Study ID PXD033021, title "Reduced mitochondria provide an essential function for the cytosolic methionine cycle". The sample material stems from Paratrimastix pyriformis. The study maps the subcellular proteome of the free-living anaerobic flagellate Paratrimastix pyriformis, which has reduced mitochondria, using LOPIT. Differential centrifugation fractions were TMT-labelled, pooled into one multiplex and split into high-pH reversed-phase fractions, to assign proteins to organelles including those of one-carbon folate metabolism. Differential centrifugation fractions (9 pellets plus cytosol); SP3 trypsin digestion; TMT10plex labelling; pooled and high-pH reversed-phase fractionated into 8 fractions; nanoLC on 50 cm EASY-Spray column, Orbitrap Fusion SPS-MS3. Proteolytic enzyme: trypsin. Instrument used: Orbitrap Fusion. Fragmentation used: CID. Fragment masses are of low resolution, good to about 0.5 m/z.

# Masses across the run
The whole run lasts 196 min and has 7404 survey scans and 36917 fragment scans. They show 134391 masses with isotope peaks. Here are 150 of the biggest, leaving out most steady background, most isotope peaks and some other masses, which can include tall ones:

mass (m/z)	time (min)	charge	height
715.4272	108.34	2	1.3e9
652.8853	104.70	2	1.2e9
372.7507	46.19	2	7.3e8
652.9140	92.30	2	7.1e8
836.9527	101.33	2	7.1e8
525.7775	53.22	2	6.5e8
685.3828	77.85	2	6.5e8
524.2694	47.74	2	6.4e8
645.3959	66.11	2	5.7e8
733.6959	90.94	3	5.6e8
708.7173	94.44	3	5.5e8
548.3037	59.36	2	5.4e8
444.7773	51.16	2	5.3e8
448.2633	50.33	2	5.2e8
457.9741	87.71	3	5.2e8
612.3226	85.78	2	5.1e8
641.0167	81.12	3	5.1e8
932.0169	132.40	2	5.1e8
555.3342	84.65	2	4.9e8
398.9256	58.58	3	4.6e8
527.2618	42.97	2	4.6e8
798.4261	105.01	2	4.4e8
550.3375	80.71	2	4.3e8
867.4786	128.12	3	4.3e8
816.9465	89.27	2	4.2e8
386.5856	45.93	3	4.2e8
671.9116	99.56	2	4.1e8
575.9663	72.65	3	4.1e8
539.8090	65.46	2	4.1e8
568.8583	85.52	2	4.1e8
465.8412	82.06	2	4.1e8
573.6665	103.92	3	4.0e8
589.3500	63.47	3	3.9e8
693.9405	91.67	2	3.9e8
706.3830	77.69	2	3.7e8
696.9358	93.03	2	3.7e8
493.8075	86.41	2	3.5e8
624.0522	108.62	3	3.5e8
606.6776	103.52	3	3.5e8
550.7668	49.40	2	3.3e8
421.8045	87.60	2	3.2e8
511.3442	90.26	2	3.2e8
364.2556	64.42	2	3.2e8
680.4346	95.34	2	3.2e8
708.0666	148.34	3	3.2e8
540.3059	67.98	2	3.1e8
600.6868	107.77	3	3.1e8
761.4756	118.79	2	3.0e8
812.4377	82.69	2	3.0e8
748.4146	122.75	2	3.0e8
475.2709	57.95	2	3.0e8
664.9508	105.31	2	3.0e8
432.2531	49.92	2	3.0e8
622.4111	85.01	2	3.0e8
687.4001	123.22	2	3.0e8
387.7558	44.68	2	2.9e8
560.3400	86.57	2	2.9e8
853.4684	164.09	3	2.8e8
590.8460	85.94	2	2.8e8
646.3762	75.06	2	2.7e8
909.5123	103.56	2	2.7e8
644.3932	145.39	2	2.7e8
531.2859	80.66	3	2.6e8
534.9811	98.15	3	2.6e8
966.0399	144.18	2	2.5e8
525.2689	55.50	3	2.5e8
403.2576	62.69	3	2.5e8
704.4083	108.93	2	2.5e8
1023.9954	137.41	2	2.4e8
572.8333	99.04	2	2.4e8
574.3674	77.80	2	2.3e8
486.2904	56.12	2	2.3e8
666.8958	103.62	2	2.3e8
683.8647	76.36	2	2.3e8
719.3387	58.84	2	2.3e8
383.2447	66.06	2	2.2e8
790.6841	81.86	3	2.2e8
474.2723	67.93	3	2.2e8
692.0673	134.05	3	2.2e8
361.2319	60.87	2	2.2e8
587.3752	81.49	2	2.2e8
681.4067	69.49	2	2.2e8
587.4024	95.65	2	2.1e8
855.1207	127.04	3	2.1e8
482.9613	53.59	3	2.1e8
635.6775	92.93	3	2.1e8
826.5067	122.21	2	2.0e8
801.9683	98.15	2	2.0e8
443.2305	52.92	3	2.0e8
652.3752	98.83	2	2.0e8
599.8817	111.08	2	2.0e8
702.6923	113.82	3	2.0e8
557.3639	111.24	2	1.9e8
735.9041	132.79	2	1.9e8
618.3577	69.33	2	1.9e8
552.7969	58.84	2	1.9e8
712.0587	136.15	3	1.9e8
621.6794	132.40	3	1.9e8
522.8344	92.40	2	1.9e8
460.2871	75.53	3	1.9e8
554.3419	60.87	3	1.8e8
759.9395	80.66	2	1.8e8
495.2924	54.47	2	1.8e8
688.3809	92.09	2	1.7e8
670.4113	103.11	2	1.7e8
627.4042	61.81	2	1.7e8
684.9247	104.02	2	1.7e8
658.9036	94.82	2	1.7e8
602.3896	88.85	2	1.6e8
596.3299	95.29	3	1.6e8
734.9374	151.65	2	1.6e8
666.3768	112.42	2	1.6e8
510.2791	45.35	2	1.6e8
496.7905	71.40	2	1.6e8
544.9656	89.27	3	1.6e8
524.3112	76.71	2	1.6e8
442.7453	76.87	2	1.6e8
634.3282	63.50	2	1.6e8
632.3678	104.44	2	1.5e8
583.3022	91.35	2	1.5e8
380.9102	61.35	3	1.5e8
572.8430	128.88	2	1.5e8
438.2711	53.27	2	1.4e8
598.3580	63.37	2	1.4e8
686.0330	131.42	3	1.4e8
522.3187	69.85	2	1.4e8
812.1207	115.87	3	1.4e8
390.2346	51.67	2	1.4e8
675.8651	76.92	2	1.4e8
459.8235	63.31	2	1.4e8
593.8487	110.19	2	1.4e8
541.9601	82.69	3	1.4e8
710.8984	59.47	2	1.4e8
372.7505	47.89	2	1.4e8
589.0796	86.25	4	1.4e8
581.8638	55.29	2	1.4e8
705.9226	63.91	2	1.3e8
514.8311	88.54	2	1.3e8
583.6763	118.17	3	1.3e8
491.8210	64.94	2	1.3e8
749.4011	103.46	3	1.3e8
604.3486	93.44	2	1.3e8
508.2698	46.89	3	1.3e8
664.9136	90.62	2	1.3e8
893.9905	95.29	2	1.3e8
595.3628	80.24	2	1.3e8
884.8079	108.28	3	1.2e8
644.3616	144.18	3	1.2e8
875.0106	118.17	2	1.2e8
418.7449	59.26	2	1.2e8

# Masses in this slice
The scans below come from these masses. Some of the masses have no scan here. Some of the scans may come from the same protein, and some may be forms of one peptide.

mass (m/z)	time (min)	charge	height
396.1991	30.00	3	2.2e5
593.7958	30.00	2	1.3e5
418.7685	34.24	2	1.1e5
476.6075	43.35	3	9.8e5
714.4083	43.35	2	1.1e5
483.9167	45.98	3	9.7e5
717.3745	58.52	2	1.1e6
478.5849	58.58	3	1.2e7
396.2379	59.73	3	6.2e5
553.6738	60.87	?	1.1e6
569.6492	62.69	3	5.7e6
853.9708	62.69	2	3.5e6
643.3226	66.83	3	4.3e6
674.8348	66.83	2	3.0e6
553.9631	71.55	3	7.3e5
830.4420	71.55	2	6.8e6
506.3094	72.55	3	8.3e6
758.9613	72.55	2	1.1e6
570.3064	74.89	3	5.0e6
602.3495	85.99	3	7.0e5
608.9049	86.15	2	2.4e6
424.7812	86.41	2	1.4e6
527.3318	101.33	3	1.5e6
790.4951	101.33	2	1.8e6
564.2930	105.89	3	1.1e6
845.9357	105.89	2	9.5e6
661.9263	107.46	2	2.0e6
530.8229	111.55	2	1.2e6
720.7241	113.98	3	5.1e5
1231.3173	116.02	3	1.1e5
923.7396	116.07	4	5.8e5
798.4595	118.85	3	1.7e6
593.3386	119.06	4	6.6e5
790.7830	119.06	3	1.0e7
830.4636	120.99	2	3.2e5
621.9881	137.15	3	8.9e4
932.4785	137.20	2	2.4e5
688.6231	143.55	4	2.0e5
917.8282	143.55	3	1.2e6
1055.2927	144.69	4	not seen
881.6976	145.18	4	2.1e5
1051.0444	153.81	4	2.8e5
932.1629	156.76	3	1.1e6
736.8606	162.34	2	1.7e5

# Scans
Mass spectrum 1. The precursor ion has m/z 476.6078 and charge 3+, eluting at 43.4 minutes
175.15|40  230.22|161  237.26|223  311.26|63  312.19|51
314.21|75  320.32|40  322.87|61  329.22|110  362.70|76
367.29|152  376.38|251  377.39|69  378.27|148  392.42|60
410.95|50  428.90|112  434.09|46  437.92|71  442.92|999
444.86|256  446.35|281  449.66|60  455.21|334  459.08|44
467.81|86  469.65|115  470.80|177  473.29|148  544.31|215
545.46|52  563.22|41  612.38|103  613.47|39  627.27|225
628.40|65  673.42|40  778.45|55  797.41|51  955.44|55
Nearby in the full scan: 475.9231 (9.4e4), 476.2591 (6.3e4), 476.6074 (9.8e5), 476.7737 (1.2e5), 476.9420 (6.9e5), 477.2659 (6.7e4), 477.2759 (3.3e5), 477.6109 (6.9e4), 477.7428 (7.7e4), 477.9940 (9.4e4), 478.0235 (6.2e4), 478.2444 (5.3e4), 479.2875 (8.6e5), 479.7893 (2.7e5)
Best match: [TMT6plex]-HLM[Oxidation]QEAPK[TMT6plex]
Conf.: very strong, 99%
Competing matches: none
Source protein: 4-hydroxyphenylacetate decarboxylase-activating enzyme fusion protein (PAPYR_2001, A0ABQ8UUK9)
Ion assignments:
  237.26 y(2)^2
  314.21 b(3)^2
  367.29 b(1)
  376.38 y(1)
  377.39 y(1) M+1
  378.27 b(4)^2
  442.92 b(5)^2
  455.21 y(2)-H2O
  469.65 b(6)-NH3^2 or b(6)-H2O^2
  470.80 precursor-H2O^3
  473.29 y(2)
  544.31 y(3)
  545.46 y(3) M+1
  627.27 b(3)
  628.40 b(3) M+1
  673.42 y(4)
  955.44 b(6)

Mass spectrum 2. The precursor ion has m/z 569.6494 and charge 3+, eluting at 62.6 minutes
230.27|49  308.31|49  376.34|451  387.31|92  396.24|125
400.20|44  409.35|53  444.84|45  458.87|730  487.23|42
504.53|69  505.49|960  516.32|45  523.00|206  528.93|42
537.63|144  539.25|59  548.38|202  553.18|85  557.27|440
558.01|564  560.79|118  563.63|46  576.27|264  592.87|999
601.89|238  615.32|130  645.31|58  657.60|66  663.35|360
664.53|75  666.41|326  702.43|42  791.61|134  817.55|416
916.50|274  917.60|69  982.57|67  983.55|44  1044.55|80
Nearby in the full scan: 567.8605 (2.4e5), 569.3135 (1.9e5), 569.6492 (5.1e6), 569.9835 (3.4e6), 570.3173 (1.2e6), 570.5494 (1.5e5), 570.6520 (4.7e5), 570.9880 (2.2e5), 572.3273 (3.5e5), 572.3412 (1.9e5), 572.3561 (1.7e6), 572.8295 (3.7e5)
Best match: [TMT6plex]-ATNVSDVQSAEK[TMT6plex]
Conf.: very strong, 99%
Competing matches: none
Source protein: 4-hydroxyphenylacetate decarboxylase-activating enzyme fusion protein (PAPYR_2001, A0ABQ8UUK9)
Ion assignments:
  376.34 y(1)
  396.24 y(5)^2
  400.20 b(6)-H2O^2
  409.35 b(6)^2
  458.87 b(7)^2
  487.23 y(2)-H2O
  505.49 y(2)
  516.32 b(3)
  523.00 b(8)^2
  557.27 b(9)-H2O^2
  576.27 y(3)
  592.87 b(10)-H2O^2
  601.89 b(10)^2
  615.32 b(4)
  645.31 y(4)-H2O
  663.35 y(4)
  664.53 y(4) M+1
  666.41 b(11)^2
  702.43 b(5)
  791.61 y(5)
  817.55 b(6)
  916.50 b(7)
  917.60 b(7) M+1
  1044.55 b(8)

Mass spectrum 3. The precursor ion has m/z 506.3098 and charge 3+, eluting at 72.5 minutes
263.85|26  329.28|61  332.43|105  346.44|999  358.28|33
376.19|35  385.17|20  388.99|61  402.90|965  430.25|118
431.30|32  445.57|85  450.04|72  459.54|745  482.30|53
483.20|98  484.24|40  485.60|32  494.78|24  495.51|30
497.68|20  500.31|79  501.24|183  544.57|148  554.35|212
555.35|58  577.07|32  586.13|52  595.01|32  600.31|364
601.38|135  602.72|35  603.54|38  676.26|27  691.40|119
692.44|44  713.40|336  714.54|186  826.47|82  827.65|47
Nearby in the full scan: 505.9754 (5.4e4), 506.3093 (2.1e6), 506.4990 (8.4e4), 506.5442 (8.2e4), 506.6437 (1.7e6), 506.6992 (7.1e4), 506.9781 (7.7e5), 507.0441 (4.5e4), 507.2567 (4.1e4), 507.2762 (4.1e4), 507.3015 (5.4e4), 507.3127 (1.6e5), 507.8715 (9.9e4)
Best match: [TMT6plex]-QPVHILVATPGR
Conf.: very strong, 99%
Competing matches: none
Source protein: DEAD-box ATP-dependent RNA helicase 6 (PAPYR_4172, A0ABQ8UKN7)
Ion assignments:
  329.28 y(3)
  346.44 b(4)^2
  358.28 b(1)
  402.90 b(5)^2
  430.25 y(4)
  431.30 y(4) M+1
  459.54 b(6)^2
  482.30 y(9)^2
  483.20 y(5)-H2O
  501.24 y(5)
  544.57 b(8)^2
  554.35 b(3)
  555.35 b(3) M+1
  595.01 b(9)^2
  600.31 y(6)
  601.38 y(6) M+1
  691.40 b(4)
  692.44 b(4) M+1
  713.40 y(7)
  714.54 y(7) M+1
  826.47 y(8)
  827.65 y(8) M+1

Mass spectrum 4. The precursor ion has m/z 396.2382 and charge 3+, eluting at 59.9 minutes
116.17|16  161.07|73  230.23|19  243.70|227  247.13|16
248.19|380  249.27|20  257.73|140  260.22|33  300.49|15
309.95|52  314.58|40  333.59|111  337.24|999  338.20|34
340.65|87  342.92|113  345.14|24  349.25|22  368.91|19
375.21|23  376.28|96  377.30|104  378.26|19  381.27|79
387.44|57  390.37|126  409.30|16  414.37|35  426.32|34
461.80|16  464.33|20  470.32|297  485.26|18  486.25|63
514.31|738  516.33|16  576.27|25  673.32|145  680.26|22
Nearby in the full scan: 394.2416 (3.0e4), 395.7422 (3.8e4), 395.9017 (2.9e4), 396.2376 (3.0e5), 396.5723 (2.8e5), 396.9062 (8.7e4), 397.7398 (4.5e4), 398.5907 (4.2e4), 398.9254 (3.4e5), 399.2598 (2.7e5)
Best match: unidentified

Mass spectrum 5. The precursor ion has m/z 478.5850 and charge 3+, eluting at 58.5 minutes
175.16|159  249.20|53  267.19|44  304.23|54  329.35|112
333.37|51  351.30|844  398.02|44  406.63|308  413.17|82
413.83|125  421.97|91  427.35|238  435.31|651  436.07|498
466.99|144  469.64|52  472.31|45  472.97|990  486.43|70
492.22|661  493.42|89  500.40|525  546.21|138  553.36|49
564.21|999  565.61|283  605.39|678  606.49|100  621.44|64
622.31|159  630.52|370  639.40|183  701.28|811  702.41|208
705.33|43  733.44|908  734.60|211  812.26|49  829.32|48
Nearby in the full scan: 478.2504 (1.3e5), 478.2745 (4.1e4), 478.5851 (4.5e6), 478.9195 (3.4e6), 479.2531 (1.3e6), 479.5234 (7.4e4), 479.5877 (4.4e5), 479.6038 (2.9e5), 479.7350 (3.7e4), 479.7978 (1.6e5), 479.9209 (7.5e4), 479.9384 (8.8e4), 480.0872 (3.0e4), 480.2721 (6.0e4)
Best match: [TMT6plex]-VYLQHEMER
Conf.: very strong, 99%
Competing matches: none
Source protein: 4-hydroxyphenylacetate decarboxylase-activating enzyme fusion protein (PAPYR_2001, A0ABQ8UUK9)
Ion assignments:
  175.16 y(1)
  304.23 y(2)
  329.35 b(1)
  351.30 y(5)^2
  435.31 y(3)
  472.97 precursor-H2O^3
  492.22 b(2)
  493.42 b(2) M+1
  500.40 b(6)^2
  546.21 y(4)-H2O
  553.36 y(8)^2
  564.21 y(4)
  565.61 b(7)^2
  605.39 b(3)
  606.49 b(3) M+1
  621.44 b(8)-H2O^2
  630.52 b(8)^2
  701.28 y(5)
  702.41 y(5) M+1
  733.44 b(4)
  734.60 b(4) M+1
  812.26 y(6)-NH3
  829.32 y(6)

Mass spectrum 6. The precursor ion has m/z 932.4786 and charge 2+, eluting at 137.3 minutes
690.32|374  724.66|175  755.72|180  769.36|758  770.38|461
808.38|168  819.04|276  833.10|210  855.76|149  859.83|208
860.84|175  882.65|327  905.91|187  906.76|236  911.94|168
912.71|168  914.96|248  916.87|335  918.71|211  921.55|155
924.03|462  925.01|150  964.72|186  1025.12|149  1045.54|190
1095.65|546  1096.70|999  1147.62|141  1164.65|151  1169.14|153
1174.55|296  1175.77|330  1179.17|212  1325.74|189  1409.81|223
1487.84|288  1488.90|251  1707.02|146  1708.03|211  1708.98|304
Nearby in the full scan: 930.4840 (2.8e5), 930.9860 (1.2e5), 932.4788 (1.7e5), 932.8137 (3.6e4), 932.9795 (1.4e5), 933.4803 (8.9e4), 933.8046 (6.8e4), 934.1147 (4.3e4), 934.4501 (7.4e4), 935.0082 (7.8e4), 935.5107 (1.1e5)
Best match: [TMT6plex]-FYNDLYEFSPALR
Conf.: strong, 90%
Competing matches: none
Source protein: Uncharacterized protein (PAPYR_13360, A0ABQ8U6Q7)
Ion assignments:
  690.32 y(6)
  769.36 b(4)
  770.38 b(4) M+1
  882.65 b(5)
  1045.54 b(6)
  1095.65 y(9)
  1174.55 b(7)
  1487.84 y(12) or b(10)-H2O

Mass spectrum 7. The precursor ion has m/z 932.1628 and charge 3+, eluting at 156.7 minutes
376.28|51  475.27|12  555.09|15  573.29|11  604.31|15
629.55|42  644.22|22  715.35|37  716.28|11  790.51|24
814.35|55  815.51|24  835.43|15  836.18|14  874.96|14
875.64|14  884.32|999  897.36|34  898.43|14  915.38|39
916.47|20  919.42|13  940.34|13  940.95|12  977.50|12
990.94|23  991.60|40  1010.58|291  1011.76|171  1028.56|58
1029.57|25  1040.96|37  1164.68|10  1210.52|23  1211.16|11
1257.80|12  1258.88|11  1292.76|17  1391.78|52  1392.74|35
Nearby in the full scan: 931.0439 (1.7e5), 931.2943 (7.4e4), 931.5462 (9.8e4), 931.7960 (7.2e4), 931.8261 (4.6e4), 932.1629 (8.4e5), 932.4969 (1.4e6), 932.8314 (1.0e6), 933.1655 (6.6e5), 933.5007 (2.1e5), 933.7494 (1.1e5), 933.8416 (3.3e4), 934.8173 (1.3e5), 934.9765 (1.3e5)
Best match: [Acetyl]-SEAATAAAVTIPPPAFPLQEGEEVK[TMT6plex]
Conf.: very strong, 99%
Competing matches: none
Source protein: Uncharacterized protein (PAPYR_617, A0ABQ8UVM0)
Ion assignments:
  376.28 y(1)
  629.55 y(9)^2
  644.22 b(7)
  715.35 b(8)
  716.28 b(8) M+1
  790.51 y(5)
  814.35 b(9)
  815.51 b(9) M+1
  884.32 y(14)^2
  897.36 b(10)-H2O
  898.43 b(10)-H2O M+1
  915.38 b(10)
  916.47 b(10) M+1
  990.94 y(16)^2
  1010.58 b(11)-H2O
  1011.76 b(11)-H2O M+1
  1028.56 b(11)

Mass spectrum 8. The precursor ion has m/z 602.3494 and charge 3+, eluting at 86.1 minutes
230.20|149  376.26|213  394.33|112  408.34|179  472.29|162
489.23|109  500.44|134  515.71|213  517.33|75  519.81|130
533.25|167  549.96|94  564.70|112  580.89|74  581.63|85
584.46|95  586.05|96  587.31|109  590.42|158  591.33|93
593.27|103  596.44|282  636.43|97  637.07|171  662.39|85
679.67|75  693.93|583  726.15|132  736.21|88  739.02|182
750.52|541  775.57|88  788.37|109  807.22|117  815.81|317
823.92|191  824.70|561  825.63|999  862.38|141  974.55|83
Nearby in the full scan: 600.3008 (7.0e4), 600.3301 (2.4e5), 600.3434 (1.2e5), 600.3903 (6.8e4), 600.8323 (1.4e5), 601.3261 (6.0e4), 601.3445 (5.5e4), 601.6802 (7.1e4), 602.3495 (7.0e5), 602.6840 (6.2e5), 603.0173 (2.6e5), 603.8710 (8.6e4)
Best match: [TMT6plex]-VK[TMT6plex]EQSIENLMR
Conf.: very strong, 99%
Competing matches: none
Source protein: diphthine methyl ester synthase (PAPYR_3446, A0ABQ8UQ52)
Ion assignments:
  408.34 b(3)^2
  472.29 b(4)^2
  515.71 b(5)^2
  533.25 y(4)
  596.44 precursor-H2O^3
  637.07 b(7)^2
  662.39 y(5)
  693.93 b(8)^2
  739.02 y(10)^2
  750.52 b(9)^2
  775.57 y(6)
  815.81 b(10)^2
  862.38 y(7)

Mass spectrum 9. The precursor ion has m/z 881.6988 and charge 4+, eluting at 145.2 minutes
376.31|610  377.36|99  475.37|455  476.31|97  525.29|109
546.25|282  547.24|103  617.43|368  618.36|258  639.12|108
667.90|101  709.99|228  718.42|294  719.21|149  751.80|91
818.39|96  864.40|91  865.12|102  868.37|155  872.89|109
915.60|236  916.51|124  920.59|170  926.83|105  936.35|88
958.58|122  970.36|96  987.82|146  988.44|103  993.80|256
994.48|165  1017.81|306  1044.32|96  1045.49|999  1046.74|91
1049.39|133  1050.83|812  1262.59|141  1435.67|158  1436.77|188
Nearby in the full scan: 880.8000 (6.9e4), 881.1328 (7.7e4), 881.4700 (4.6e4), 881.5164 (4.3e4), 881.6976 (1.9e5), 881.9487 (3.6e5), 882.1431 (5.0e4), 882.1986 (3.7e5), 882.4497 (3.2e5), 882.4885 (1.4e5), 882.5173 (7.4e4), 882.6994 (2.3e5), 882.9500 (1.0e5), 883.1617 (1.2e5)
Best match: [TMT6plex]-C[Carbamidomethyl]MDDGGAINNGTPTTLSSGMVNVANSLAAVK[TMT6plex]
Conf.: strong, 90%
Competing matches: none
Source protein: 4-hydroxyphenylacetate decarboxylase-activating enzyme fusion protein (PAPYR_2001, A0ABQ8UUK9)
Ion assignments:
  376.31 y(1)
  377.36 y(1) M+1
  475.37 y(2)
  476.31 y(2) M+1
  546.25 y(3)
  547.24 y(3) M+1
  617.43 y(4)
  667.90 b(11)^2
  718.42 b(12)^2
  868.37 b(15)^2
  915.60 b(16)-H2O^2
  936.35 b(7)
  1045.49 y(19)^2
  1049.39 b(8)
  1435.67 b(12)

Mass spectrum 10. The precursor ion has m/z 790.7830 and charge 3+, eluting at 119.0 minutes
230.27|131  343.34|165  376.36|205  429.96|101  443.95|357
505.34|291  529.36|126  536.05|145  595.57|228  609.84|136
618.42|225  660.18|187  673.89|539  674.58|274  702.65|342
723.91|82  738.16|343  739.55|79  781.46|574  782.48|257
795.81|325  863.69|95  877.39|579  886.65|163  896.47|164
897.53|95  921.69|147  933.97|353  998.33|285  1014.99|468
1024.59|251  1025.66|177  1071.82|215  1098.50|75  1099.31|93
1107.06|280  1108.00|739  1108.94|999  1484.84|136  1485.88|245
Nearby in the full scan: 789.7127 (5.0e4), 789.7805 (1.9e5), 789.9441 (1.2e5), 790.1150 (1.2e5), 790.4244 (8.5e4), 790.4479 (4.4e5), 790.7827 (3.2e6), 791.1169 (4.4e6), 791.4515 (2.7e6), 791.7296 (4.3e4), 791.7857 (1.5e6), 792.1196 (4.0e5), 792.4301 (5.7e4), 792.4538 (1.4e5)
Best match: [TMT6plex]-LWK[TMT6plex]PSFEGADYIEK[TMT6plex]
Conf.: very strong, 99%
Competing matches: none
Source protein: 4-hydroxyphenylacetate decarboxylase-activating enzyme fusion protein (PAPYR_2001, A0ABQ8UUK9)
Ion assignments:
  343.34 b(1)
  376.36 y(1)
  443.95 b(3)^2
  505.34 y(2)
  529.36 b(2)
  536.05 b(5)^2
  609.84 b(6)^2
  618.42 y(3)
  673.89 b(7)^2
  702.65 b(8)^2
  738.16 b(9)^2
  781.46 y(4)
  782.48 y(4) M+1
  795.81 b(10)^2
  877.39 b(11)^2
  886.65 b(3)
  896.47 y(5)
  897.53 y(5) M+1
  921.69 y(12)^2
  933.97 b(12)^2
  998.33 b(13)^2
  1014.99 y(13)^2
  1024.59 y(7)
  1025.66 y(7) M+1
  1484.84 y(11)

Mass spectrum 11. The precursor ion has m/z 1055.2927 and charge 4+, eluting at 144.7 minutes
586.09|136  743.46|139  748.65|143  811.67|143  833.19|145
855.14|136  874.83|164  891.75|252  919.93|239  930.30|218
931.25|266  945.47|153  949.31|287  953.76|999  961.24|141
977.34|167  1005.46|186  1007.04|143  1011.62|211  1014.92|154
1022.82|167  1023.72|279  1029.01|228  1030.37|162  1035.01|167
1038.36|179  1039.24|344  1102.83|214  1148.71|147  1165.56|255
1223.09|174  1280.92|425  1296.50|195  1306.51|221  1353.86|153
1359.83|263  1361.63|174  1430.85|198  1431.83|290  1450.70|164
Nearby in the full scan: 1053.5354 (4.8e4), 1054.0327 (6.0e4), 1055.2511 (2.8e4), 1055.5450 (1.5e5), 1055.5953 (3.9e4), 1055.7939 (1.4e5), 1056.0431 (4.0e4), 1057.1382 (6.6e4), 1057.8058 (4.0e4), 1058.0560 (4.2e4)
Best match: [TMT6plex]-GVC[Carbamidomethyl]NLTHC[Carbamidomethyl]QTLIM[Oxidation]DEADK[TMT6plex]LLAPEFQDAGVEVLR as its M+1 isotope
Conf.: strong, 90%
Competing matches: none
Source protein: DEAD-box ATP-dependent RNA helicase 6 (PAPYR_4172, A0ABQ8UKN7)
Ion assignments:
  743.46 y(7)
  953.76 b(21)^3
  1011.62 b(7)
  1102.83 b(17)^2
  1165.56 y(19)^2
  1223.09 y(20)^2
  1280.92 b(18)^2
  1296.50 y(21)^2
  1359.83 y(12)
  1430.85 y(13)

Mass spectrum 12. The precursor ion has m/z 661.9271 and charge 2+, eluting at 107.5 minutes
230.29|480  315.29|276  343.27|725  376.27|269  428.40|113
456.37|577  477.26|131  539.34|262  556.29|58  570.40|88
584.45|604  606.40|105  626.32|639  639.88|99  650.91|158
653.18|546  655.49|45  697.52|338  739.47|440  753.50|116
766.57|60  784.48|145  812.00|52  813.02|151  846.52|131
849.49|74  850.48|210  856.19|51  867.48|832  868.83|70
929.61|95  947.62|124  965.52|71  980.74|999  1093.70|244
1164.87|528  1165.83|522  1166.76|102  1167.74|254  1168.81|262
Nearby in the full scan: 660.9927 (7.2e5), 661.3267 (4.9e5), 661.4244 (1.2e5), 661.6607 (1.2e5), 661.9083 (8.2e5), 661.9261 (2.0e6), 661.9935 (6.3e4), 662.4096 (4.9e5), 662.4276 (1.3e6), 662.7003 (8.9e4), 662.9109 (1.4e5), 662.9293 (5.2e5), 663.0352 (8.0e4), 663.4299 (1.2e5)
Best match: [TMT6plex]-LIQLSYK[TMT6plex]
Conf.: very strong, 99%
Competing matches: none
Source protein: Uncharacterized protein (PAPYR_6916, A0ABQ8ULB2)
Ion assignments:
  315.29 a(1)
  343.27 b(1)
  376.27 y(1)
  428.40 a(2)
  456.37 b(2)
  539.34 y(2)
  556.29 a(3)
  584.45 b(3)
  626.32 y(3)
  653.18 precursor-H2O^2
  697.52 b(4)
  739.47 y(4)
  766.57 b(5)-H2O
  784.48 b(5)
  849.49 y(5)-H2O
  850.48 y(5)-NH3
  867.48 y(5)
  929.61 b(6)-H2O
  947.62 b(6)
  980.74 y(6)

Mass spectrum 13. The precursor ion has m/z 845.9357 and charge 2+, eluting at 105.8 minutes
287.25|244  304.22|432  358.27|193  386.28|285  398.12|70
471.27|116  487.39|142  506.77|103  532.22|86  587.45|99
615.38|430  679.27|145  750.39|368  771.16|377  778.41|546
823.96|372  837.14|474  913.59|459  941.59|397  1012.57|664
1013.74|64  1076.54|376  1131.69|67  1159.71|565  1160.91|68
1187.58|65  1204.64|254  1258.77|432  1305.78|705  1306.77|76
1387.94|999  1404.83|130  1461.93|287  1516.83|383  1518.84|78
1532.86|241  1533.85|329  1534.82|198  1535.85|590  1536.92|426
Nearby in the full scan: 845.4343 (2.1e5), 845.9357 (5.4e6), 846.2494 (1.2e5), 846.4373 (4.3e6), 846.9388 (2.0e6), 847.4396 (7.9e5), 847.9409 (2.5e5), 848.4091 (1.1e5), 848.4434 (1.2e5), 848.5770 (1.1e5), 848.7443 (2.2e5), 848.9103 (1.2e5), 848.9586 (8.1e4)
Best match: [TMT6plex]-GVTQYYAFVEER
Conf.: very strong, 99%
Competing matches: none
Source protein: DEAD-box ATP-dependent RNA helicase 6 (PAPYR_4172, A0ABQ8UKN7)
Ion assignments:
  287.25 b(1)
  304.22 y(2)
  358.27 a(2)
  386.28 b(2)
  487.39 b(3)
  532.22 y(4)
  587.45 a(4)
  615.38 b(4)
  679.27 y(5)
  750.39 y(6)
  778.41 b(5)
  837.14 precursor-H2O^2
  913.59 y(7)
  941.59 b(6)
  1012.57 b(7)
  1013.74 b(7) M+1
  1076.54 y(8)
  1131.69 a(8)
  1159.71 b(8)
  1187.58 y(9)-NH3
  1204.64 y(9)
  1258.77 b(9)
  1305.78 y(10)
  1306.77 y(10) M+1
  1404.83 y(11)
  1516.83 b(11)

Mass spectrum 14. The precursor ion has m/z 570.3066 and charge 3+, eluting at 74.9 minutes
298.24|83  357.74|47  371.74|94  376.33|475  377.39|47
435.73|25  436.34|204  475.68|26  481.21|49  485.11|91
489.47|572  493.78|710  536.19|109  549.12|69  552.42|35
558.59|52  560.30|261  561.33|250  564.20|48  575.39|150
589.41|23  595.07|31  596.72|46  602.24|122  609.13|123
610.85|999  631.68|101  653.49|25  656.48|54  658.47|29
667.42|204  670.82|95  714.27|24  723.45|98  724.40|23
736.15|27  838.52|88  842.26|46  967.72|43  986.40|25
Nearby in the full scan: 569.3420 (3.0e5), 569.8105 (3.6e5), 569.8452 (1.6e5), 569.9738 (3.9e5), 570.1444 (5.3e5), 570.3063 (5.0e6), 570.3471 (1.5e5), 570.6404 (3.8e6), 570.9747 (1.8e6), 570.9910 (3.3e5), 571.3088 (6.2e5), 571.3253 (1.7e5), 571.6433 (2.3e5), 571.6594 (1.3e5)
Best match: [TMT6plex]-NHNFEDYALK[TMT6plex]
Conf.: very strong, 99%
Competing matches: none
Source protein: DEAD-box ATP-dependent RNA helicase 6 (PAPYR_4172, A0ABQ8UKN7)
Ion assignments:
  298.24 b(3)^2
  371.74 b(4)^2
  376.33 y(1)
  377.39 y(1) M+1
  436.34 b(5)^2
  481.21 b(2)
  485.11 b(6)-H2O^2 or b(6)-NH3^2
  489.47 y(2)
  493.78 b(6)^2
  560.30 y(3)
  575.39 b(7)^2
  602.24 b(8)-NH3^2 or b(8)-H2O^2
  610.85 b(8)^2
  658.47 b(9)-H2O^2
  667.42 b(9)^2
  723.45 y(4)
  838.52 y(5)
  967.72 y(6)
  986.40 b(6)

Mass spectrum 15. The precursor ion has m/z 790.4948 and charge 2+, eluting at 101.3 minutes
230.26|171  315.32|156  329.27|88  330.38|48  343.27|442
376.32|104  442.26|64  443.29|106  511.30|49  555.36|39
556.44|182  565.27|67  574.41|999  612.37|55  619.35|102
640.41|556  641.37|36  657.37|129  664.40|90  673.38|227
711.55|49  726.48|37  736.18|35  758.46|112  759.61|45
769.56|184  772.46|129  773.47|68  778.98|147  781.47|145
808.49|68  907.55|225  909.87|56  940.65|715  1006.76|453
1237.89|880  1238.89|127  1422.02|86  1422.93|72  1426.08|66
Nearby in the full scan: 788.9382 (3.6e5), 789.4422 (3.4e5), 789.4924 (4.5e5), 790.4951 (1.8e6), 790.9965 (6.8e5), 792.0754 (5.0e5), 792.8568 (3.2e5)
Best match: [TMT6plex]-LPAEPAVVPTK[TMT6plex]
Conf.: very strong, 99%
Competing matches: none
Source protein: Protein OS9-like domain-containing protein (PAPYR_7043, A0ABQ8UHT5)
Ion assignments:
  315.32 a(1)
  343.27 b(1)
  376.32 y(1)
  511.30 b(3)
  556.44 y(3)-H2O
  574.41 y(3)
  612.37 a(4)
  619.35 y(10)^2
  640.41 b(4)
  641.37 b(4) M+1
  673.38 y(4)
  772.46 y(5)
  773.47 y(5) M+1
  781.47 precursor-H2O^2
  808.49 b(6)
  907.55 b(7)
  940.65 y(7)
  1006.76 b(8)
  1237.89 y(10)
  1238.89 y(10) M+1

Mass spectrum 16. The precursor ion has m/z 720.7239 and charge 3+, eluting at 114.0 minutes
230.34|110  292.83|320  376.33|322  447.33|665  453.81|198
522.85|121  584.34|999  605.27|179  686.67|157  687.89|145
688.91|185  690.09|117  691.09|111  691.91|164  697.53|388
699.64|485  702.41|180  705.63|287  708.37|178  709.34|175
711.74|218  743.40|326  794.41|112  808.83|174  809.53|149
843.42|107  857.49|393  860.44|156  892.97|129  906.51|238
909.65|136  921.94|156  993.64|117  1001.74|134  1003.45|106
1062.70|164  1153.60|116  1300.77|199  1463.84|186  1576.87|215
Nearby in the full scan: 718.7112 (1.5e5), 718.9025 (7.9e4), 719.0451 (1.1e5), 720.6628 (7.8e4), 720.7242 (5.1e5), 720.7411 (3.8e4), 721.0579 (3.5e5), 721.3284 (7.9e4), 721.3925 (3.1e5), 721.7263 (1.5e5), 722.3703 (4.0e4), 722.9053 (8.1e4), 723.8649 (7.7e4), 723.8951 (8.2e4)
Best match: [TMT6plex]-ITELGYSC[Carbamidomethyl]FYIHAK[TMT6plex]
Conf.: very strong, 99%
Competing matches: none
Source protein: DEAD-box ATP-dependent RNA helicase 6 (PAPYR_4172, A0ABQ8UKN7)
Ion assignments:
  292.83 y(3)^2
  376.33 y(1)
  447.33 y(2)
  453.81 b(6)^2
  584.34 y(3) or y(7)^2
  686.67 b(4)
  697.53 y(4)
  743.40 b(5)
  794.41 y(11)^2
  843.42 y(5)-NH3
  857.49 b(12)^2
  860.44 y(5)
  892.97 b(13)^2
  906.51 b(6)
  909.65 y(13)^2
  993.64 b(7)
  1153.60 b(8)
  1300.77 b(9)
  1463.84 b(10)
  1576.87 b(11)

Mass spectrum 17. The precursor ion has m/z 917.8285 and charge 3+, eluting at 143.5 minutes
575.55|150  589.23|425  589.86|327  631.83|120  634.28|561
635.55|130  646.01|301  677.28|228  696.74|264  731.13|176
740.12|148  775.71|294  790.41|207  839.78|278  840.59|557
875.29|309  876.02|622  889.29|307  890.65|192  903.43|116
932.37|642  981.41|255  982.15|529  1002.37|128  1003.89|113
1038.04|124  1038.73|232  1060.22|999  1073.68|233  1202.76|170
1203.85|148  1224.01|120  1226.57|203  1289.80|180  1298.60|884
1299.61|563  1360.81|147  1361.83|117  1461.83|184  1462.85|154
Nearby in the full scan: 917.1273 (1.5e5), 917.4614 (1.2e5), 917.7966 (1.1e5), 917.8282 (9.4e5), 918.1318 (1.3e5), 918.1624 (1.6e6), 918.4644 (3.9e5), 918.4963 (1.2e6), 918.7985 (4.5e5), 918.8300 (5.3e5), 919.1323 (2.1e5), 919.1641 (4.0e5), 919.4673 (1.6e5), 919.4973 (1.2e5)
Best match: [TMT6plex]-ASMDK[TMT6plex]GEITSAEALVLLEEMR
Conf.: very strong, 99%
Competing matches: none
Source protein: 4-hydroxyphenylacetate decarboxylase-activating enzyme fusion protein (PAPYR_2001, A0ABQ8UUK9)
Ion assignments:
  589.23 b(7)^2
  634.28 b(4)
  646.01 b(8)^2
  677.28 y(5)
  696.74 b(9)^2
  731.13 b(10)-H2O^2 or y(13)^2
  740.12 b(10)^2
  775.71 b(11)^2
  790.41 y(6)
  839.78 b(12)^2
  875.29 b(13)^2
  889.29 y(7)
  932.37 b(14)^2
  981.41 b(15)^2
  1002.37 y(8)
  1038.04 b(16)^2
  1073.68 y(9)
  1202.76 y(10)
  1203.85 y(10) M+1
  1224.01 b(19)^2
  1226.57 y(20)^2
  1360.81 y(12)
  1361.83 y(12) M+1
  1461.83 y(13)
  1462.85 y(13) M+1

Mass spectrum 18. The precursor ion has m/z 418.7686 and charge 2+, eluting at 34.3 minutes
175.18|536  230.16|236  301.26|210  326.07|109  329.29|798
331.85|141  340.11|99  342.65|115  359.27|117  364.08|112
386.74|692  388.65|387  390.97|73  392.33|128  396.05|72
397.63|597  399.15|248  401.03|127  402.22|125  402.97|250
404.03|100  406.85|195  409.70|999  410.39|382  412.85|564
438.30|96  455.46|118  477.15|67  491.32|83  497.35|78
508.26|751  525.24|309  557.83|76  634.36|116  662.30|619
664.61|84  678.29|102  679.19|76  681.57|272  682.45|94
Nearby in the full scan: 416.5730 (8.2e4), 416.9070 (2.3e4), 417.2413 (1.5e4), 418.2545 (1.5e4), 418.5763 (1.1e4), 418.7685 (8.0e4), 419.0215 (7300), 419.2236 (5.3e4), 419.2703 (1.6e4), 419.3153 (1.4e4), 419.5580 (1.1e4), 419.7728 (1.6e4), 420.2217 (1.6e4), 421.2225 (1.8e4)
Best match: no reliable match

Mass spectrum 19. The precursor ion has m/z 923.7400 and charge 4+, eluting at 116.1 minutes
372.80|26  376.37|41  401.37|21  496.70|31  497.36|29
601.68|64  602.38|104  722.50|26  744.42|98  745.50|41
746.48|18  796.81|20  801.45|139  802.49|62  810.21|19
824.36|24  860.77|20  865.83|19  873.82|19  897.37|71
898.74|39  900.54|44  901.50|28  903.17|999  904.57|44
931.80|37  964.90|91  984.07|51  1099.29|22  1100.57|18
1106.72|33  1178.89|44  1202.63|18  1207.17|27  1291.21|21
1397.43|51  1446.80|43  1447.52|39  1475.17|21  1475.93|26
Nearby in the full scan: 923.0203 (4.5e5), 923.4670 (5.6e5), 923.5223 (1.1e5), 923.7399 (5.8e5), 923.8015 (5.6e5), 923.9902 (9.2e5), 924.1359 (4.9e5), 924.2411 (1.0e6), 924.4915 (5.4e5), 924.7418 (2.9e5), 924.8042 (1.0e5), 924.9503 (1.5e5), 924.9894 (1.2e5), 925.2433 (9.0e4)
Best match: [TMT6plex]-AHADEAPAPLPGSPAAAAADGESAGPALVVGPDGVK[TMT6plex]
Conf.: strong, 90%
Competing matches: none
Source protein: Protein OS9-like domain-containing protein (PAPYR_7043, A0ABQ8UHT5)
Ion assignments:
  372.80 y(5)^2
  376.37 y(1)
  401.37 y(6)^2
  496.70 b(8)^2
  722.50 b(13)^2
  744.42 y(5)
  745.50 y(5) M+1
  801.45 y(6)
  802.49 y(6) M+1
  824.36 b(6)
  900.54 y(7)
  901.50 y(7) M+1
  1099.29 b(22)^2
  1202.63 b(10)

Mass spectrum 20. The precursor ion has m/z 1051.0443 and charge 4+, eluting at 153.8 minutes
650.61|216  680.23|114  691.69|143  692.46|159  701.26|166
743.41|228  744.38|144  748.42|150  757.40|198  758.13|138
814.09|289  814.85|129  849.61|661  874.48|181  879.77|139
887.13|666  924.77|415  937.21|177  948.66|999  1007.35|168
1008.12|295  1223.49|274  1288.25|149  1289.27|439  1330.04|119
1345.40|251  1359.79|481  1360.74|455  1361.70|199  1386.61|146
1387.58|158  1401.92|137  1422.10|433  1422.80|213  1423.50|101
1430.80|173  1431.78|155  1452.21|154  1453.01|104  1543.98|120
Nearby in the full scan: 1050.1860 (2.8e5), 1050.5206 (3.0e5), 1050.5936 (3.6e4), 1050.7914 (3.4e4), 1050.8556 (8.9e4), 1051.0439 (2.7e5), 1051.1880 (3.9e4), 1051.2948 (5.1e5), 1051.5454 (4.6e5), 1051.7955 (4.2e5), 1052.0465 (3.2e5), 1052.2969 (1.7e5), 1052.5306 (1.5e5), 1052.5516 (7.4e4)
Best match: [TMT6plex]-GVC[Carbamidomethyl]NLTHC[Carbamidomethyl]QTLIMDEADK[TMT6plex]LLAPEFQDAGVEVLR
Conf.: strong, 90%
Competing matches: none
Source protein: DEAD-box ATP-dependent RNA helicase 6 (PAPYR_4172, A0ABQ8UKN7)
Ion assignments:
  650.61 b(9)^2
  701.26 b(10)^2
  743.41 y(7)
  744.38 y(7) M+1
  757.40 b(11)^2
  814.09 b(12)^2
  874.48 b(6)
  879.77 b(13)^2
  887.13 b(19)^3
  924.77 b(20)^3
  937.21 b(14)^2
  948.66 b(21)^3
  1288.25 y(21)^2
  1330.04 b(19)^2
  1359.79 y(12)
  1360.74 y(12) M+1
  1386.61 b(20)^2
  1422.10 b(21)^2
  1430.80 y(13)
  1431.78 y(13) M+1
  1452.21 y(24)^2
  1543.98 y(14)

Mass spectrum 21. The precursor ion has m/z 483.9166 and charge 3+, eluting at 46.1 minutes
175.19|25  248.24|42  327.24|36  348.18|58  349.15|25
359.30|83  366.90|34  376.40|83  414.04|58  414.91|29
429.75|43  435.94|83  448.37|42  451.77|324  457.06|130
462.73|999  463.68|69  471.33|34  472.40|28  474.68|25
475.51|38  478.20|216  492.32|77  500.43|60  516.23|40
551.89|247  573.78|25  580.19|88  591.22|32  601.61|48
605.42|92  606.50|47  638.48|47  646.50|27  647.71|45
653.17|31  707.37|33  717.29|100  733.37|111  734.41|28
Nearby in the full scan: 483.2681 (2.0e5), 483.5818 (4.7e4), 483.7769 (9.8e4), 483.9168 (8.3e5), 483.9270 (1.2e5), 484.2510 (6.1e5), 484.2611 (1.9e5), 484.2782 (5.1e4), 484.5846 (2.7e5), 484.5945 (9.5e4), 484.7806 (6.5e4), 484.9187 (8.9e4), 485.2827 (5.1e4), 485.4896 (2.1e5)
Compared with scan 5, the neutral mass is about 15.99 Da heavier. The peaks in common include that scan's b(2), b(3), b(4), b(6)^2 and y(1). Moved by the same mass, divided by the ion's charge: that scan's b(7)^2 to 573.78, b(8)^2 to 638.48, y(4) to 580.19, y(5) to 717.29, y(5)^2 to 359.30.
Best match: [TMT6plex]-VYLQHEM[Oxidation]ER
Conf.: very strong, 99%
Competing matches: none
Source protein: 4-hydroxyphenylacetate decarboxylase-activating enzyme fusion protein (PAPYR_2001, A0ABQ8UUK9)
Ion assignments:
  175.19 y(1)
  359.30 y(5)^2
  435.94 b(5)^2
  478.20 precursor-H2O^3
  492.32 b(2)
  500.43 b(6)^2
  573.78 b(7)^2
  580.19 y(4)
  605.42 b(3)
  606.50 b(3) M+1
  638.48 b(8)^2
  717.29 y(5)
  733.37 b(4)
  734.41 b(4) M+1

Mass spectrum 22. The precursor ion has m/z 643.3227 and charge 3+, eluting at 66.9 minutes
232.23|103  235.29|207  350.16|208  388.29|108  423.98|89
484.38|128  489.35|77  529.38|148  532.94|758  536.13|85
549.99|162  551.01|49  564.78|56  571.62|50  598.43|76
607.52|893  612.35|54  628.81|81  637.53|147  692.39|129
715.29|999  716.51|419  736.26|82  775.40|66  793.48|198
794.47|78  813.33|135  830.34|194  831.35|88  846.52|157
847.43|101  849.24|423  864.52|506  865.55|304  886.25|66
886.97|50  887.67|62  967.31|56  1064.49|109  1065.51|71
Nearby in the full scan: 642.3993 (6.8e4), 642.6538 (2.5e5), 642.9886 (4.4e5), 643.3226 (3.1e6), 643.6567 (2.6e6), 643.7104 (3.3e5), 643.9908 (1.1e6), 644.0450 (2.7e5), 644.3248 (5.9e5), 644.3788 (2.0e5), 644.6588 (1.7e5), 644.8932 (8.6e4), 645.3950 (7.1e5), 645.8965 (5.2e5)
Best match: [TMT6plex]-SVLYTAPHDPC[Carbamidomethyl]PEGR
Conf.: very strong, 99%
Competing matches: none
Source protein: 4-hydroxyphenylacetate decarboxylase-activating enzyme fusion protein (PAPYR_2001, A0ABQ8UUK9)
Ion assignments:
  232.23 y(2)
  388.29 a(2)
  484.38 y(8)^2
  529.38 b(3)
  532.94 y(9)^2
  549.99 b(8)^2
  598.43 b(9)-H2O^2
  607.52 b(9)^2
  637.53 precursor-H2O^3
  692.39 b(4)
  715.29 y(6)
  736.26 b(11)^2
  793.48 b(5)
  794.47 b(5) M+1
  813.33 y(7)-NH3
  830.34 y(7)
  831.35 y(7) M+1
  846.52 b(6)-H2O
  847.43 b(6)-H2O M+1
  849.24 b(13)^2
  864.52 b(6)
  865.55 b(6) M+1
  967.31 y(8)
  1064.49 y(9)
  1065.51 y(9) M+1

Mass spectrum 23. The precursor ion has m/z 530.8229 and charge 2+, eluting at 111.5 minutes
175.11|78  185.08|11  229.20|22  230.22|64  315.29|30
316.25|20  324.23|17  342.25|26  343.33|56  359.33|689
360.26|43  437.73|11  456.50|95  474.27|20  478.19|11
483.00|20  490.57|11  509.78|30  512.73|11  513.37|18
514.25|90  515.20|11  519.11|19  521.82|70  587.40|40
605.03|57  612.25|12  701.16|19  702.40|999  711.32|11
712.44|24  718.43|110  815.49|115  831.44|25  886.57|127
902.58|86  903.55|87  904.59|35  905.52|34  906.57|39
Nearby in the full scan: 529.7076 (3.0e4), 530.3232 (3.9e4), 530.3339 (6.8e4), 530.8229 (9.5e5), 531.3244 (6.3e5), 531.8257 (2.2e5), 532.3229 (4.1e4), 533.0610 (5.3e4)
Best match: [TMT6plex]-LLMDLAR
Conf.: very strong, 99%
Competing matches: none
Source protein: Get3/AsnA (PAPYR_7990, A0ABQ8UBM9)
Ion assignments:
  175.11 y(1)
  229.20 y(2)-NH3
  315.29 a(1)
  342.25 y(3)-NH3
  343.33 b(1)
  359.33 y(3)
  360.26 y(3) M+1
  456.50 b(2)
  521.82 precursor-H2O^2
  702.40 b(4)
  718.43 y(6)
  815.49 b(5)
  886.57 b(6)

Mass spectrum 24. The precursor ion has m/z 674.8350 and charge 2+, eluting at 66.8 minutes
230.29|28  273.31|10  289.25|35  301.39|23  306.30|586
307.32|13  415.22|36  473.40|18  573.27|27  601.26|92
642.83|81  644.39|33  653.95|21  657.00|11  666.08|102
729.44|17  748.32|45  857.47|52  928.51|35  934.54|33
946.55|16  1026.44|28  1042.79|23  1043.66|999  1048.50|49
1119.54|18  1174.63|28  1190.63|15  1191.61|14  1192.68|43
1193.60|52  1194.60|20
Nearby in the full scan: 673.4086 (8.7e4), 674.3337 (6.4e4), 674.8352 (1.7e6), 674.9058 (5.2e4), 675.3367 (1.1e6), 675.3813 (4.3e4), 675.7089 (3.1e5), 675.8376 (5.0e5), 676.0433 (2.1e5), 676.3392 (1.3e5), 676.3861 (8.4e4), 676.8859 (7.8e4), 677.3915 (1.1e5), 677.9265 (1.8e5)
Best match: [TMT6plex]-ANWAGQADMR
Conf.: very strong, 99%
Competing matches: none
Source protein: 4-hydroxyphenylacetate decarboxylase-activating enzyme fusion protein (PAPYR_2001, A0ABQ8UUK9)
Ion assignments:
  273.31 a(1)
  289.25 y(2)-NH3
  301.39 b(1)
  306.30 y(2)
  415.22 b(2)
  573.27 a(3)
  601.26 b(3)
  644.39 a(4)
  666.08 precursor-H2O^2
  729.44 b(5)
  748.32 y(7)
  857.47 b(6)
  928.51 b(7)
  934.54 y(8)
  1026.44 b(8)-NH3
  1043.66 b(8)
  1048.50 y(9)
  1174.63 b(9)

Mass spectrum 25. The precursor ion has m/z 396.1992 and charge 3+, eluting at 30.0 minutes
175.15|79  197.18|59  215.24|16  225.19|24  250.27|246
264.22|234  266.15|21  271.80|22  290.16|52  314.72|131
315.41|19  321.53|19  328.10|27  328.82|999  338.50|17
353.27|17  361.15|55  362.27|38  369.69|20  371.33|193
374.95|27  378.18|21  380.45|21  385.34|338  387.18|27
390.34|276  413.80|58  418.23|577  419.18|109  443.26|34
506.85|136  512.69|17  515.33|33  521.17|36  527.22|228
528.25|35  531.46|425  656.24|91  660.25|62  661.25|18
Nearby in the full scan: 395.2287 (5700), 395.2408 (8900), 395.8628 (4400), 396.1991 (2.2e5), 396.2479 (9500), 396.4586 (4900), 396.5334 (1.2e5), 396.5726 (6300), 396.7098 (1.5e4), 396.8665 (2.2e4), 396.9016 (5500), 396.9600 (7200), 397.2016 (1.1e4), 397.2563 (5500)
Best match: [TMT6plex]-C[Carbamidomethyl]HEIGADR
Conf.: very strong, 99%
Competing matches: none
Source protein: Protein OS9-like domain-containing protein (PAPYR_7043, A0ABQ8UHT5)
Ion assignments:
  175.15 y(1)
  264.22 b(2)^2
  266.15 y(5)^2
  290.16 y(2)
  328.82 b(3)^2
  361.15 y(3)
  385.34 b(4)^2
  413.80 b(5)^2
  418.23 y(4)
  419.18 y(4) M+1
  506.85 b(7)^2
  527.22 b(2)
  528.25 b(2) M+1
  531.46 y(5)
  656.24 b(3)
  660.25 y(6)
  661.25 y(6) M+1

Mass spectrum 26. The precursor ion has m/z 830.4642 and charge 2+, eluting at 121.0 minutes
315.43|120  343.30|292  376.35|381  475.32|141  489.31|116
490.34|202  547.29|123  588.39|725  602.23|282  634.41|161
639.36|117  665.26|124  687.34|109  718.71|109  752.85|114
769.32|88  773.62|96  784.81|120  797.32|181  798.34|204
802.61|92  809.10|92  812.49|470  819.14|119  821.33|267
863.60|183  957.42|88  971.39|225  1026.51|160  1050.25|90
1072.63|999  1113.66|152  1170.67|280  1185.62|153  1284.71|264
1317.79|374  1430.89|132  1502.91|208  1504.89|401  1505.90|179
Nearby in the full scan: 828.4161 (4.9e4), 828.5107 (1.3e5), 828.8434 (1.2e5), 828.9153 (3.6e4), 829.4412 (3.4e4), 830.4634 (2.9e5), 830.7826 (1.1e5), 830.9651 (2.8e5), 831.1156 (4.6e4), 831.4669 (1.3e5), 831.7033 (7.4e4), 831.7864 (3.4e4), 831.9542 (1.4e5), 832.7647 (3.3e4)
Best match: [TMT6plex]-LFGSYC[Carbamidomethyl]DIVK[TMT6plex]
Conf.: very strong, 99%
Competing matches: none
Source protein: 4-hydroxyphenylacetate decarboxylase-activating enzyme fusion protein (PAPYR_2001, A0ABQ8UUK9)
Ion assignments:
  315.43 a(1)
  343.30 b(1)
  376.35 y(1)
  475.32 y(2)
  490.34 b(2)
  547.29 b(3)
  588.39 y(3)
  634.41 b(4)
  821.33 precursor-H2O^2
  863.60 y(5)
  957.42 b(6)
  1026.51 y(6)
  1072.63 b(7)
  1113.66 y(7)
  1170.67 y(8)
  1185.62 b(8)
  1284.71 b(9)
  1317.79 y(9)

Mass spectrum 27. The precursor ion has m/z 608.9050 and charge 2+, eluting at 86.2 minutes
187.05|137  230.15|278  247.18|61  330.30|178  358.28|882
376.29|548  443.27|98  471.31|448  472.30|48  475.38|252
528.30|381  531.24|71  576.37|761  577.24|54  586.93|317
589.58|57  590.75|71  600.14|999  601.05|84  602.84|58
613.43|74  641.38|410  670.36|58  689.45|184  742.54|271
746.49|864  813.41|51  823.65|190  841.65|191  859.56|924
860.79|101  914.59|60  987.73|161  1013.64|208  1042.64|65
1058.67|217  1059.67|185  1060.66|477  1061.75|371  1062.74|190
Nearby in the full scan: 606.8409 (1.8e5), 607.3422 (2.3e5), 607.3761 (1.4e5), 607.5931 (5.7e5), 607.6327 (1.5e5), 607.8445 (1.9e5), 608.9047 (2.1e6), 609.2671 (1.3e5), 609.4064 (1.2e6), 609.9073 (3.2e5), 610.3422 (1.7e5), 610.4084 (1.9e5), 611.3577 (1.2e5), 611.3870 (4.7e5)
Best match: [TMT6plex]-QLGITVK[TMT6plex]
Conf.: very strong, 99%
Competing matches: none
Source protein: diphthine methyl ester synthase (PAPYR_3446, A0ABQ8UQ52)
Ion assignments:
  330.30 a(1)
  358.28 b(1) or y(1)-H2O
  376.29 y(1)
  443.27 a(2)
  471.31 b(2)
  472.30 b(2) M+1
  475.38 y(2)
  528.30 b(3)
  576.37 y(3)
  577.24 y(3) M+1
  600.14 precursor-H2O^2
  613.43 a(4)
  641.38 b(4)
  689.45 y(4)
  742.54 b(5)
  746.49 y(5)
  823.65 b(6)-H2O
  841.65 b(6) or y(6)-H2O
  859.56 y(6)

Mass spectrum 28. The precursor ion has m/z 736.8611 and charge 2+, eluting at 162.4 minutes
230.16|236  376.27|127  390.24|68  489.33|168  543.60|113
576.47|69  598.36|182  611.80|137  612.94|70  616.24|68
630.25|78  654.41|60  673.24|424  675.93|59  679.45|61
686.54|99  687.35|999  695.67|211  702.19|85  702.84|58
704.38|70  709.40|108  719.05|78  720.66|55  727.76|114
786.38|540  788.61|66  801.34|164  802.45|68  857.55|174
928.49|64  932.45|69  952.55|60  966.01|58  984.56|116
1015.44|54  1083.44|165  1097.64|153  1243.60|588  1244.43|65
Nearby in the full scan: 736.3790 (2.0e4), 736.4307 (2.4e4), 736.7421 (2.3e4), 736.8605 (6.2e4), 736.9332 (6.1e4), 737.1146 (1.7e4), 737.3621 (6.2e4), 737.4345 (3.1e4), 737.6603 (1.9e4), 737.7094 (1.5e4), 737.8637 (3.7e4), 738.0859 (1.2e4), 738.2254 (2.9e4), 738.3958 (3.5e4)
Best match: none found

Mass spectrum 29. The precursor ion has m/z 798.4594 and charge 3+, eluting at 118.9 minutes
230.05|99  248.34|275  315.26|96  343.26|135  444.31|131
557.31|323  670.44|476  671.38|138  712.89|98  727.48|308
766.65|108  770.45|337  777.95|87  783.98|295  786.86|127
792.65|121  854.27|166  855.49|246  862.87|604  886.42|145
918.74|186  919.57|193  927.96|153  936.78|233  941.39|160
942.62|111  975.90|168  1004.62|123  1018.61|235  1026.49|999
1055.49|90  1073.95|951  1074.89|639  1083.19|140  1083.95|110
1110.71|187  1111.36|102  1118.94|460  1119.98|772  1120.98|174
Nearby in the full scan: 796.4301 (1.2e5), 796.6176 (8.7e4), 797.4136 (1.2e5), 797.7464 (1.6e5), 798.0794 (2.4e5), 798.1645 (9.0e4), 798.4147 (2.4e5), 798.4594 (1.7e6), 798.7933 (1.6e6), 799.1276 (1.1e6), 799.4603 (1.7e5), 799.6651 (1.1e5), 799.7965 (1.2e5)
Best match: no confident match

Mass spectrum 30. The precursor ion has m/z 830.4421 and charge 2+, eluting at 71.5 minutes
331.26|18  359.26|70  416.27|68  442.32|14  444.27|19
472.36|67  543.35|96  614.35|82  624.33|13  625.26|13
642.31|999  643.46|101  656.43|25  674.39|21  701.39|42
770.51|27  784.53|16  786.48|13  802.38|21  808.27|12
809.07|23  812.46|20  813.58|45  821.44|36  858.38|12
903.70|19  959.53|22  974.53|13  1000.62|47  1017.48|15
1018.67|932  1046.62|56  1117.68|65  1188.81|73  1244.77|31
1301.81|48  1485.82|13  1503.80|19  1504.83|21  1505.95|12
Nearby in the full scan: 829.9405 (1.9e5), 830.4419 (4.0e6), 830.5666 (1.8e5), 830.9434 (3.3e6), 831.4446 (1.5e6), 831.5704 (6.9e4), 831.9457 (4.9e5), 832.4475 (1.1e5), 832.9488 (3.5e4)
Best match: [TMT6plex]-EIAASTTDPEVAAR
Conf.: very strong, 99%
Competing matches: none
Source protein: 4-hydroxyphenylacetate decarboxylase-activating enzyme fusion protein (PAPYR_2001, A0ABQ8UUK9)
Ion assignments:
  331.26 a(1)
  359.26 b(1)
  416.27 y(4)
  472.36 b(2)
  543.35 b(3)
  614.35 b(4)
  642.31 y(6)
  643.46 y(6) M+1
  701.39 b(5)
  784.53 b(6)-H2O
  802.38 b(6)
  821.44 precursor-H2O^2
  959.53 y(9)
  1000.62 b(8)-H2O
  1018.67 b(8)
  1046.62 y(10)
  1117.68 y(11)
  1188.81 y(12)
  1244.77 b(10)
  1301.81 y(13)
  1485.82 b(13)

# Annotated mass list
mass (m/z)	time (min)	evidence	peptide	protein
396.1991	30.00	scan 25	[TMT6plex]-C[Carbamidomethyl]HEIGADR	Protein OS9-like domain-containing protein (A0ABQ8UHT5)
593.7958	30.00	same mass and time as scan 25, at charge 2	[TMT6plex]-C[Carbamidomethyl]HEIGADR	Protein OS9-like domain-containing protein (A0ABQ8UHT5)
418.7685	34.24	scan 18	unknown	-
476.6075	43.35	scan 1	[TMT6plex]-HLM[Oxidation]QEAPK[TMT6plex]	4-hydroxyphenylacetate decarboxylase-activating enzyme fusion protein (A0ABQ8UUK9)
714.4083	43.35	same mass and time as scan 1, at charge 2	[TMT6plex]-HLM[Oxidation]QEAPK[TMT6plex]	4-hydroxyphenylacetate decarboxylase-activating enzyme fusion protein (A0ABQ8UUK9)
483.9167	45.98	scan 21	[TMT6plex]-VYLQHEM[Oxidation]ER	4-hydroxyphenylacetate decarboxylase-activating enzyme fusion protein (A0ABQ8UUK9)
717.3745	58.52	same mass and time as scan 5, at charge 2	[TMT6plex]-VYLQHEMER	4-hydroxyphenylacetate decarboxylase-activating enzyme fusion protein (A0ABQ8UUK9)
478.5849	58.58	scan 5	[TMT6plex]-VYLQHEMER	4-hydroxyphenylacetate decarboxylase-activating enzyme fusion protein (A0ABQ8UUK9)
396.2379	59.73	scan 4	unknown	-
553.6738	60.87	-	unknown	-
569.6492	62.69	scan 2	[TMT6plex]-ATNVSDVQSAEK[TMT6plex]	4-hydroxyphenylacetate decarboxylase-activating enzyme fusion protein (A0ABQ8UUK9)
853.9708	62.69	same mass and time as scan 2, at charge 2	[TMT6plex]-ATNVSDVQSAEK[TMT6plex]	4-hydroxyphenylacetate decarboxylase-activating enzyme fusion protein (A0ABQ8UUK9)
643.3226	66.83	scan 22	[TMT6plex]-SVLYTAPHDPC[Carbamidomethyl]PEGR	4-hydroxyphenylacetate decarboxylase-activating enzyme fusion protein (A0ABQ8UUK9)
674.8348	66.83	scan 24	[TMT6plex]-ANWAGQADMR	4-hydroxyphenylacetate decarboxylase-activating enzyme fusion protein (A0ABQ8UUK9)
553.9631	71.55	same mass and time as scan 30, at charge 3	[TMT6plex]-EIAASTTDPEVAAR	4-hydroxyphenylacetate decarboxylase-activating enzyme fusion protein (A0ABQ8UUK9)
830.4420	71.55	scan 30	[TMT6plex]-EIAASTTDPEVAAR	4-hydroxyphenylacetate decarboxylase-activating enzyme fusion protein (A0ABQ8UUK9)
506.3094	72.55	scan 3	[TMT6plex]-QPVHILVATPGR	DEAD-box ATP-dependent RNA helicase 6 (A0ABQ8UKN7)
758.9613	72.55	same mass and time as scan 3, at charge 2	[TMT6plex]-QPVHILVATPGR	DEAD-box ATP-dependent RNA helicase 6 (A0ABQ8UKN7)
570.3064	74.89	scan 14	[TMT6plex]-NHNFEDYALK[TMT6plex]	DEAD-box ATP-dependent RNA helicase 6 (A0ABQ8UKN7)
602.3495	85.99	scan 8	[TMT6plex]-VK[TMT6plex]EQSIENLMR	diphthine methyl ester synthase (A0ABQ8UQ52)
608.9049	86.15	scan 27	[TMT6plex]-QLGITVK[TMT6plex]	diphthine methyl ester synthase (A0ABQ8UQ52)
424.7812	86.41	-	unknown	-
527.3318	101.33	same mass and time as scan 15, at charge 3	[TMT6plex]-LPAEPAVVPTK[TMT6plex]	Protein OS9-like domain-containing protein (A0ABQ8UHT5)
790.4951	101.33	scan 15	[TMT6plex]-LPAEPAVVPTK[TMT6plex]	Protein OS9-like domain-containing protein (A0ABQ8UHT5)
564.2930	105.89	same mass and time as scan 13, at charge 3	[TMT6plex]-GVTQYYAFVEER	DEAD-box ATP-dependent RNA helicase 6 (A0ABQ8UKN7)
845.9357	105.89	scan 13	[TMT6plex]-GVTQYYAFVEER	DEAD-box ATP-dependent RNA helicase 6 (A0ABQ8UKN7)
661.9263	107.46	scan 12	[TMT6plex]-LIQLSYK[TMT6plex]	Uncharacterized protein (A0ABQ8ULB2)
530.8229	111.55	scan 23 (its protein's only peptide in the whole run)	[TMT6plex]-LLMDLAR	Get3/AsnA (A0ABQ8UBM9) (rests on one peptide)
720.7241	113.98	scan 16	[TMT6plex]-ITELGYSC[Carbamidomethyl]FYIHAK[TMT6plex]	DEAD-box ATP-dependent RNA helicase 6 (A0ABQ8UKN7)
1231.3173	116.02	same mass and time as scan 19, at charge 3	[TMT6plex]-AHADEAPAPLPGSPAAAAADGESAGPALVVGPDGVK[TMT6plex]	Protein OS9-like domain-containing protein (A0ABQ8UHT5)
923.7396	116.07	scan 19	[TMT6plex]-AHADEAPAPLPGSPAAAAADGESAGPALVVGPDGVK[TMT6plex]	Protein OS9-like domain-containing protein (A0ABQ8UHT5)
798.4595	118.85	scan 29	unknown	-
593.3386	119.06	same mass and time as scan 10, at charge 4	[TMT6plex]-LWK[TMT6plex]PSFEGADYIEK[TMT6plex]	4-hydroxyphenylacetate decarboxylase-activating enzyme fusion protein (A0ABQ8UUK9)
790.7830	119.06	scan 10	[TMT6plex]-LWK[TMT6plex]PSFEGADYIEK[TMT6plex]	4-hydroxyphenylacetate decarboxylase-activating enzyme fusion protein (A0ABQ8UUK9)
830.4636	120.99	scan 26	[TMT6plex]-LFGSYC[Carbamidomethyl]DIVK[TMT6plex]	4-hydroxyphenylacetate decarboxylase-activating enzyme fusion protein (A0ABQ8UUK9)
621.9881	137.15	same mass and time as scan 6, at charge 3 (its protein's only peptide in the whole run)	[TMT6plex]-FYNDLYEFSPALR	Uncharacterized protein (A0ABQ8U6Q7) (rests on one peptide)
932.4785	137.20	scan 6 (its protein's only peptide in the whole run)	[TMT6plex]-FYNDLYEFSPALR	Uncharacterized protein (A0ABQ8U6Q7) (rests on one peptide)
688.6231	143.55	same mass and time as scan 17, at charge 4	[TMT6plex]-ASMDK[TMT6plex]GEITSAEALVLLEEMR	4-hydroxyphenylacetate decarboxylase-activating enzyme fusion protein (A0ABQ8UUK9)
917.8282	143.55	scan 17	[TMT6plex]-ASMDK[TMT6plex]GEITSAEALVLLEEMR	4-hydroxyphenylacetate decarboxylase-activating enzyme fusion protein (A0ABQ8UUK9)
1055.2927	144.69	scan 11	[TMT6plex]-GVC[Carbamidomethyl]NLTHC[Carbamidomethyl]QTLIM[Oxidation]DEADK[TMT6plex]LLAPEFQDAGVEVLR as its M+1 isotope	DEAD-box ATP-dependent RNA helicase 6 (A0ABQ8UKN7)
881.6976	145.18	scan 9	[TMT6plex]-C[Carbamidomethyl]MDDGGAINNGTPTTLSSGMVNVANSLAAVK[TMT6plex]	4-hydroxyphenylacetate decarboxylase-activating enzyme fusion protein (A0ABQ8UUK9)
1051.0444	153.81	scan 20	[TMT6plex]-GVC[Carbamidomethyl]NLTHC[Carbamidomethyl]QTLIMDEADK[TMT6plex]LLAPEFQDAGVEVLR	DEAD-box ATP-dependent RNA helicase 6 (A0ABQ8UKN7)
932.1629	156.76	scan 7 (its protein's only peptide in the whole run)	[Acetyl]-SEAATAAAVTIPPPAFPLQEGEEVK[TMT6plex]	Uncharacterized protein (A0ABQ8UVM0) (rests on one peptide)
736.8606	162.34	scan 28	unknown	-

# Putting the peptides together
- Scans 1, 2, 5, 9, 10, 17, 21, 22, 24, 26 and 30: 10 peptides of 4-hydroxyphenylacetate decarboxylase-activating enzyme fusion protein (PAPYR_2001, A0ABQ8UUK9). These scans cover residues 148-161, 165-179, 205-216, 243-256, 313-333, 427-435, 552-582, 600-617 and 632-641 of its 1169 residues.
- Scans 3, 11, 13, 14, 16 and 20: 5 peptides of DEAD-box ATP-dependent RNA helicase 6 (PAPYR_4172, A0ABQ8UKN7). These scans cover residues 94-103, 212-223, 231-263, 306-317 and 352-365 of its 474 residues.
- Scans 8 and 27: 2 peptides of diphthine methyl ester synthase (PAPYR_3446, A0ABQ8UQ52). These scans cover residues 101-107 and 168-178 of its 290 residues.
- Scans 15, 19 and 25: 3 peptides of Protein OS9-like domain-containing protein (PAPYR_7043, A0ABQ8UHT5). These scans cover residues 106-116, 279-286 and 378-413 of its 425 residues.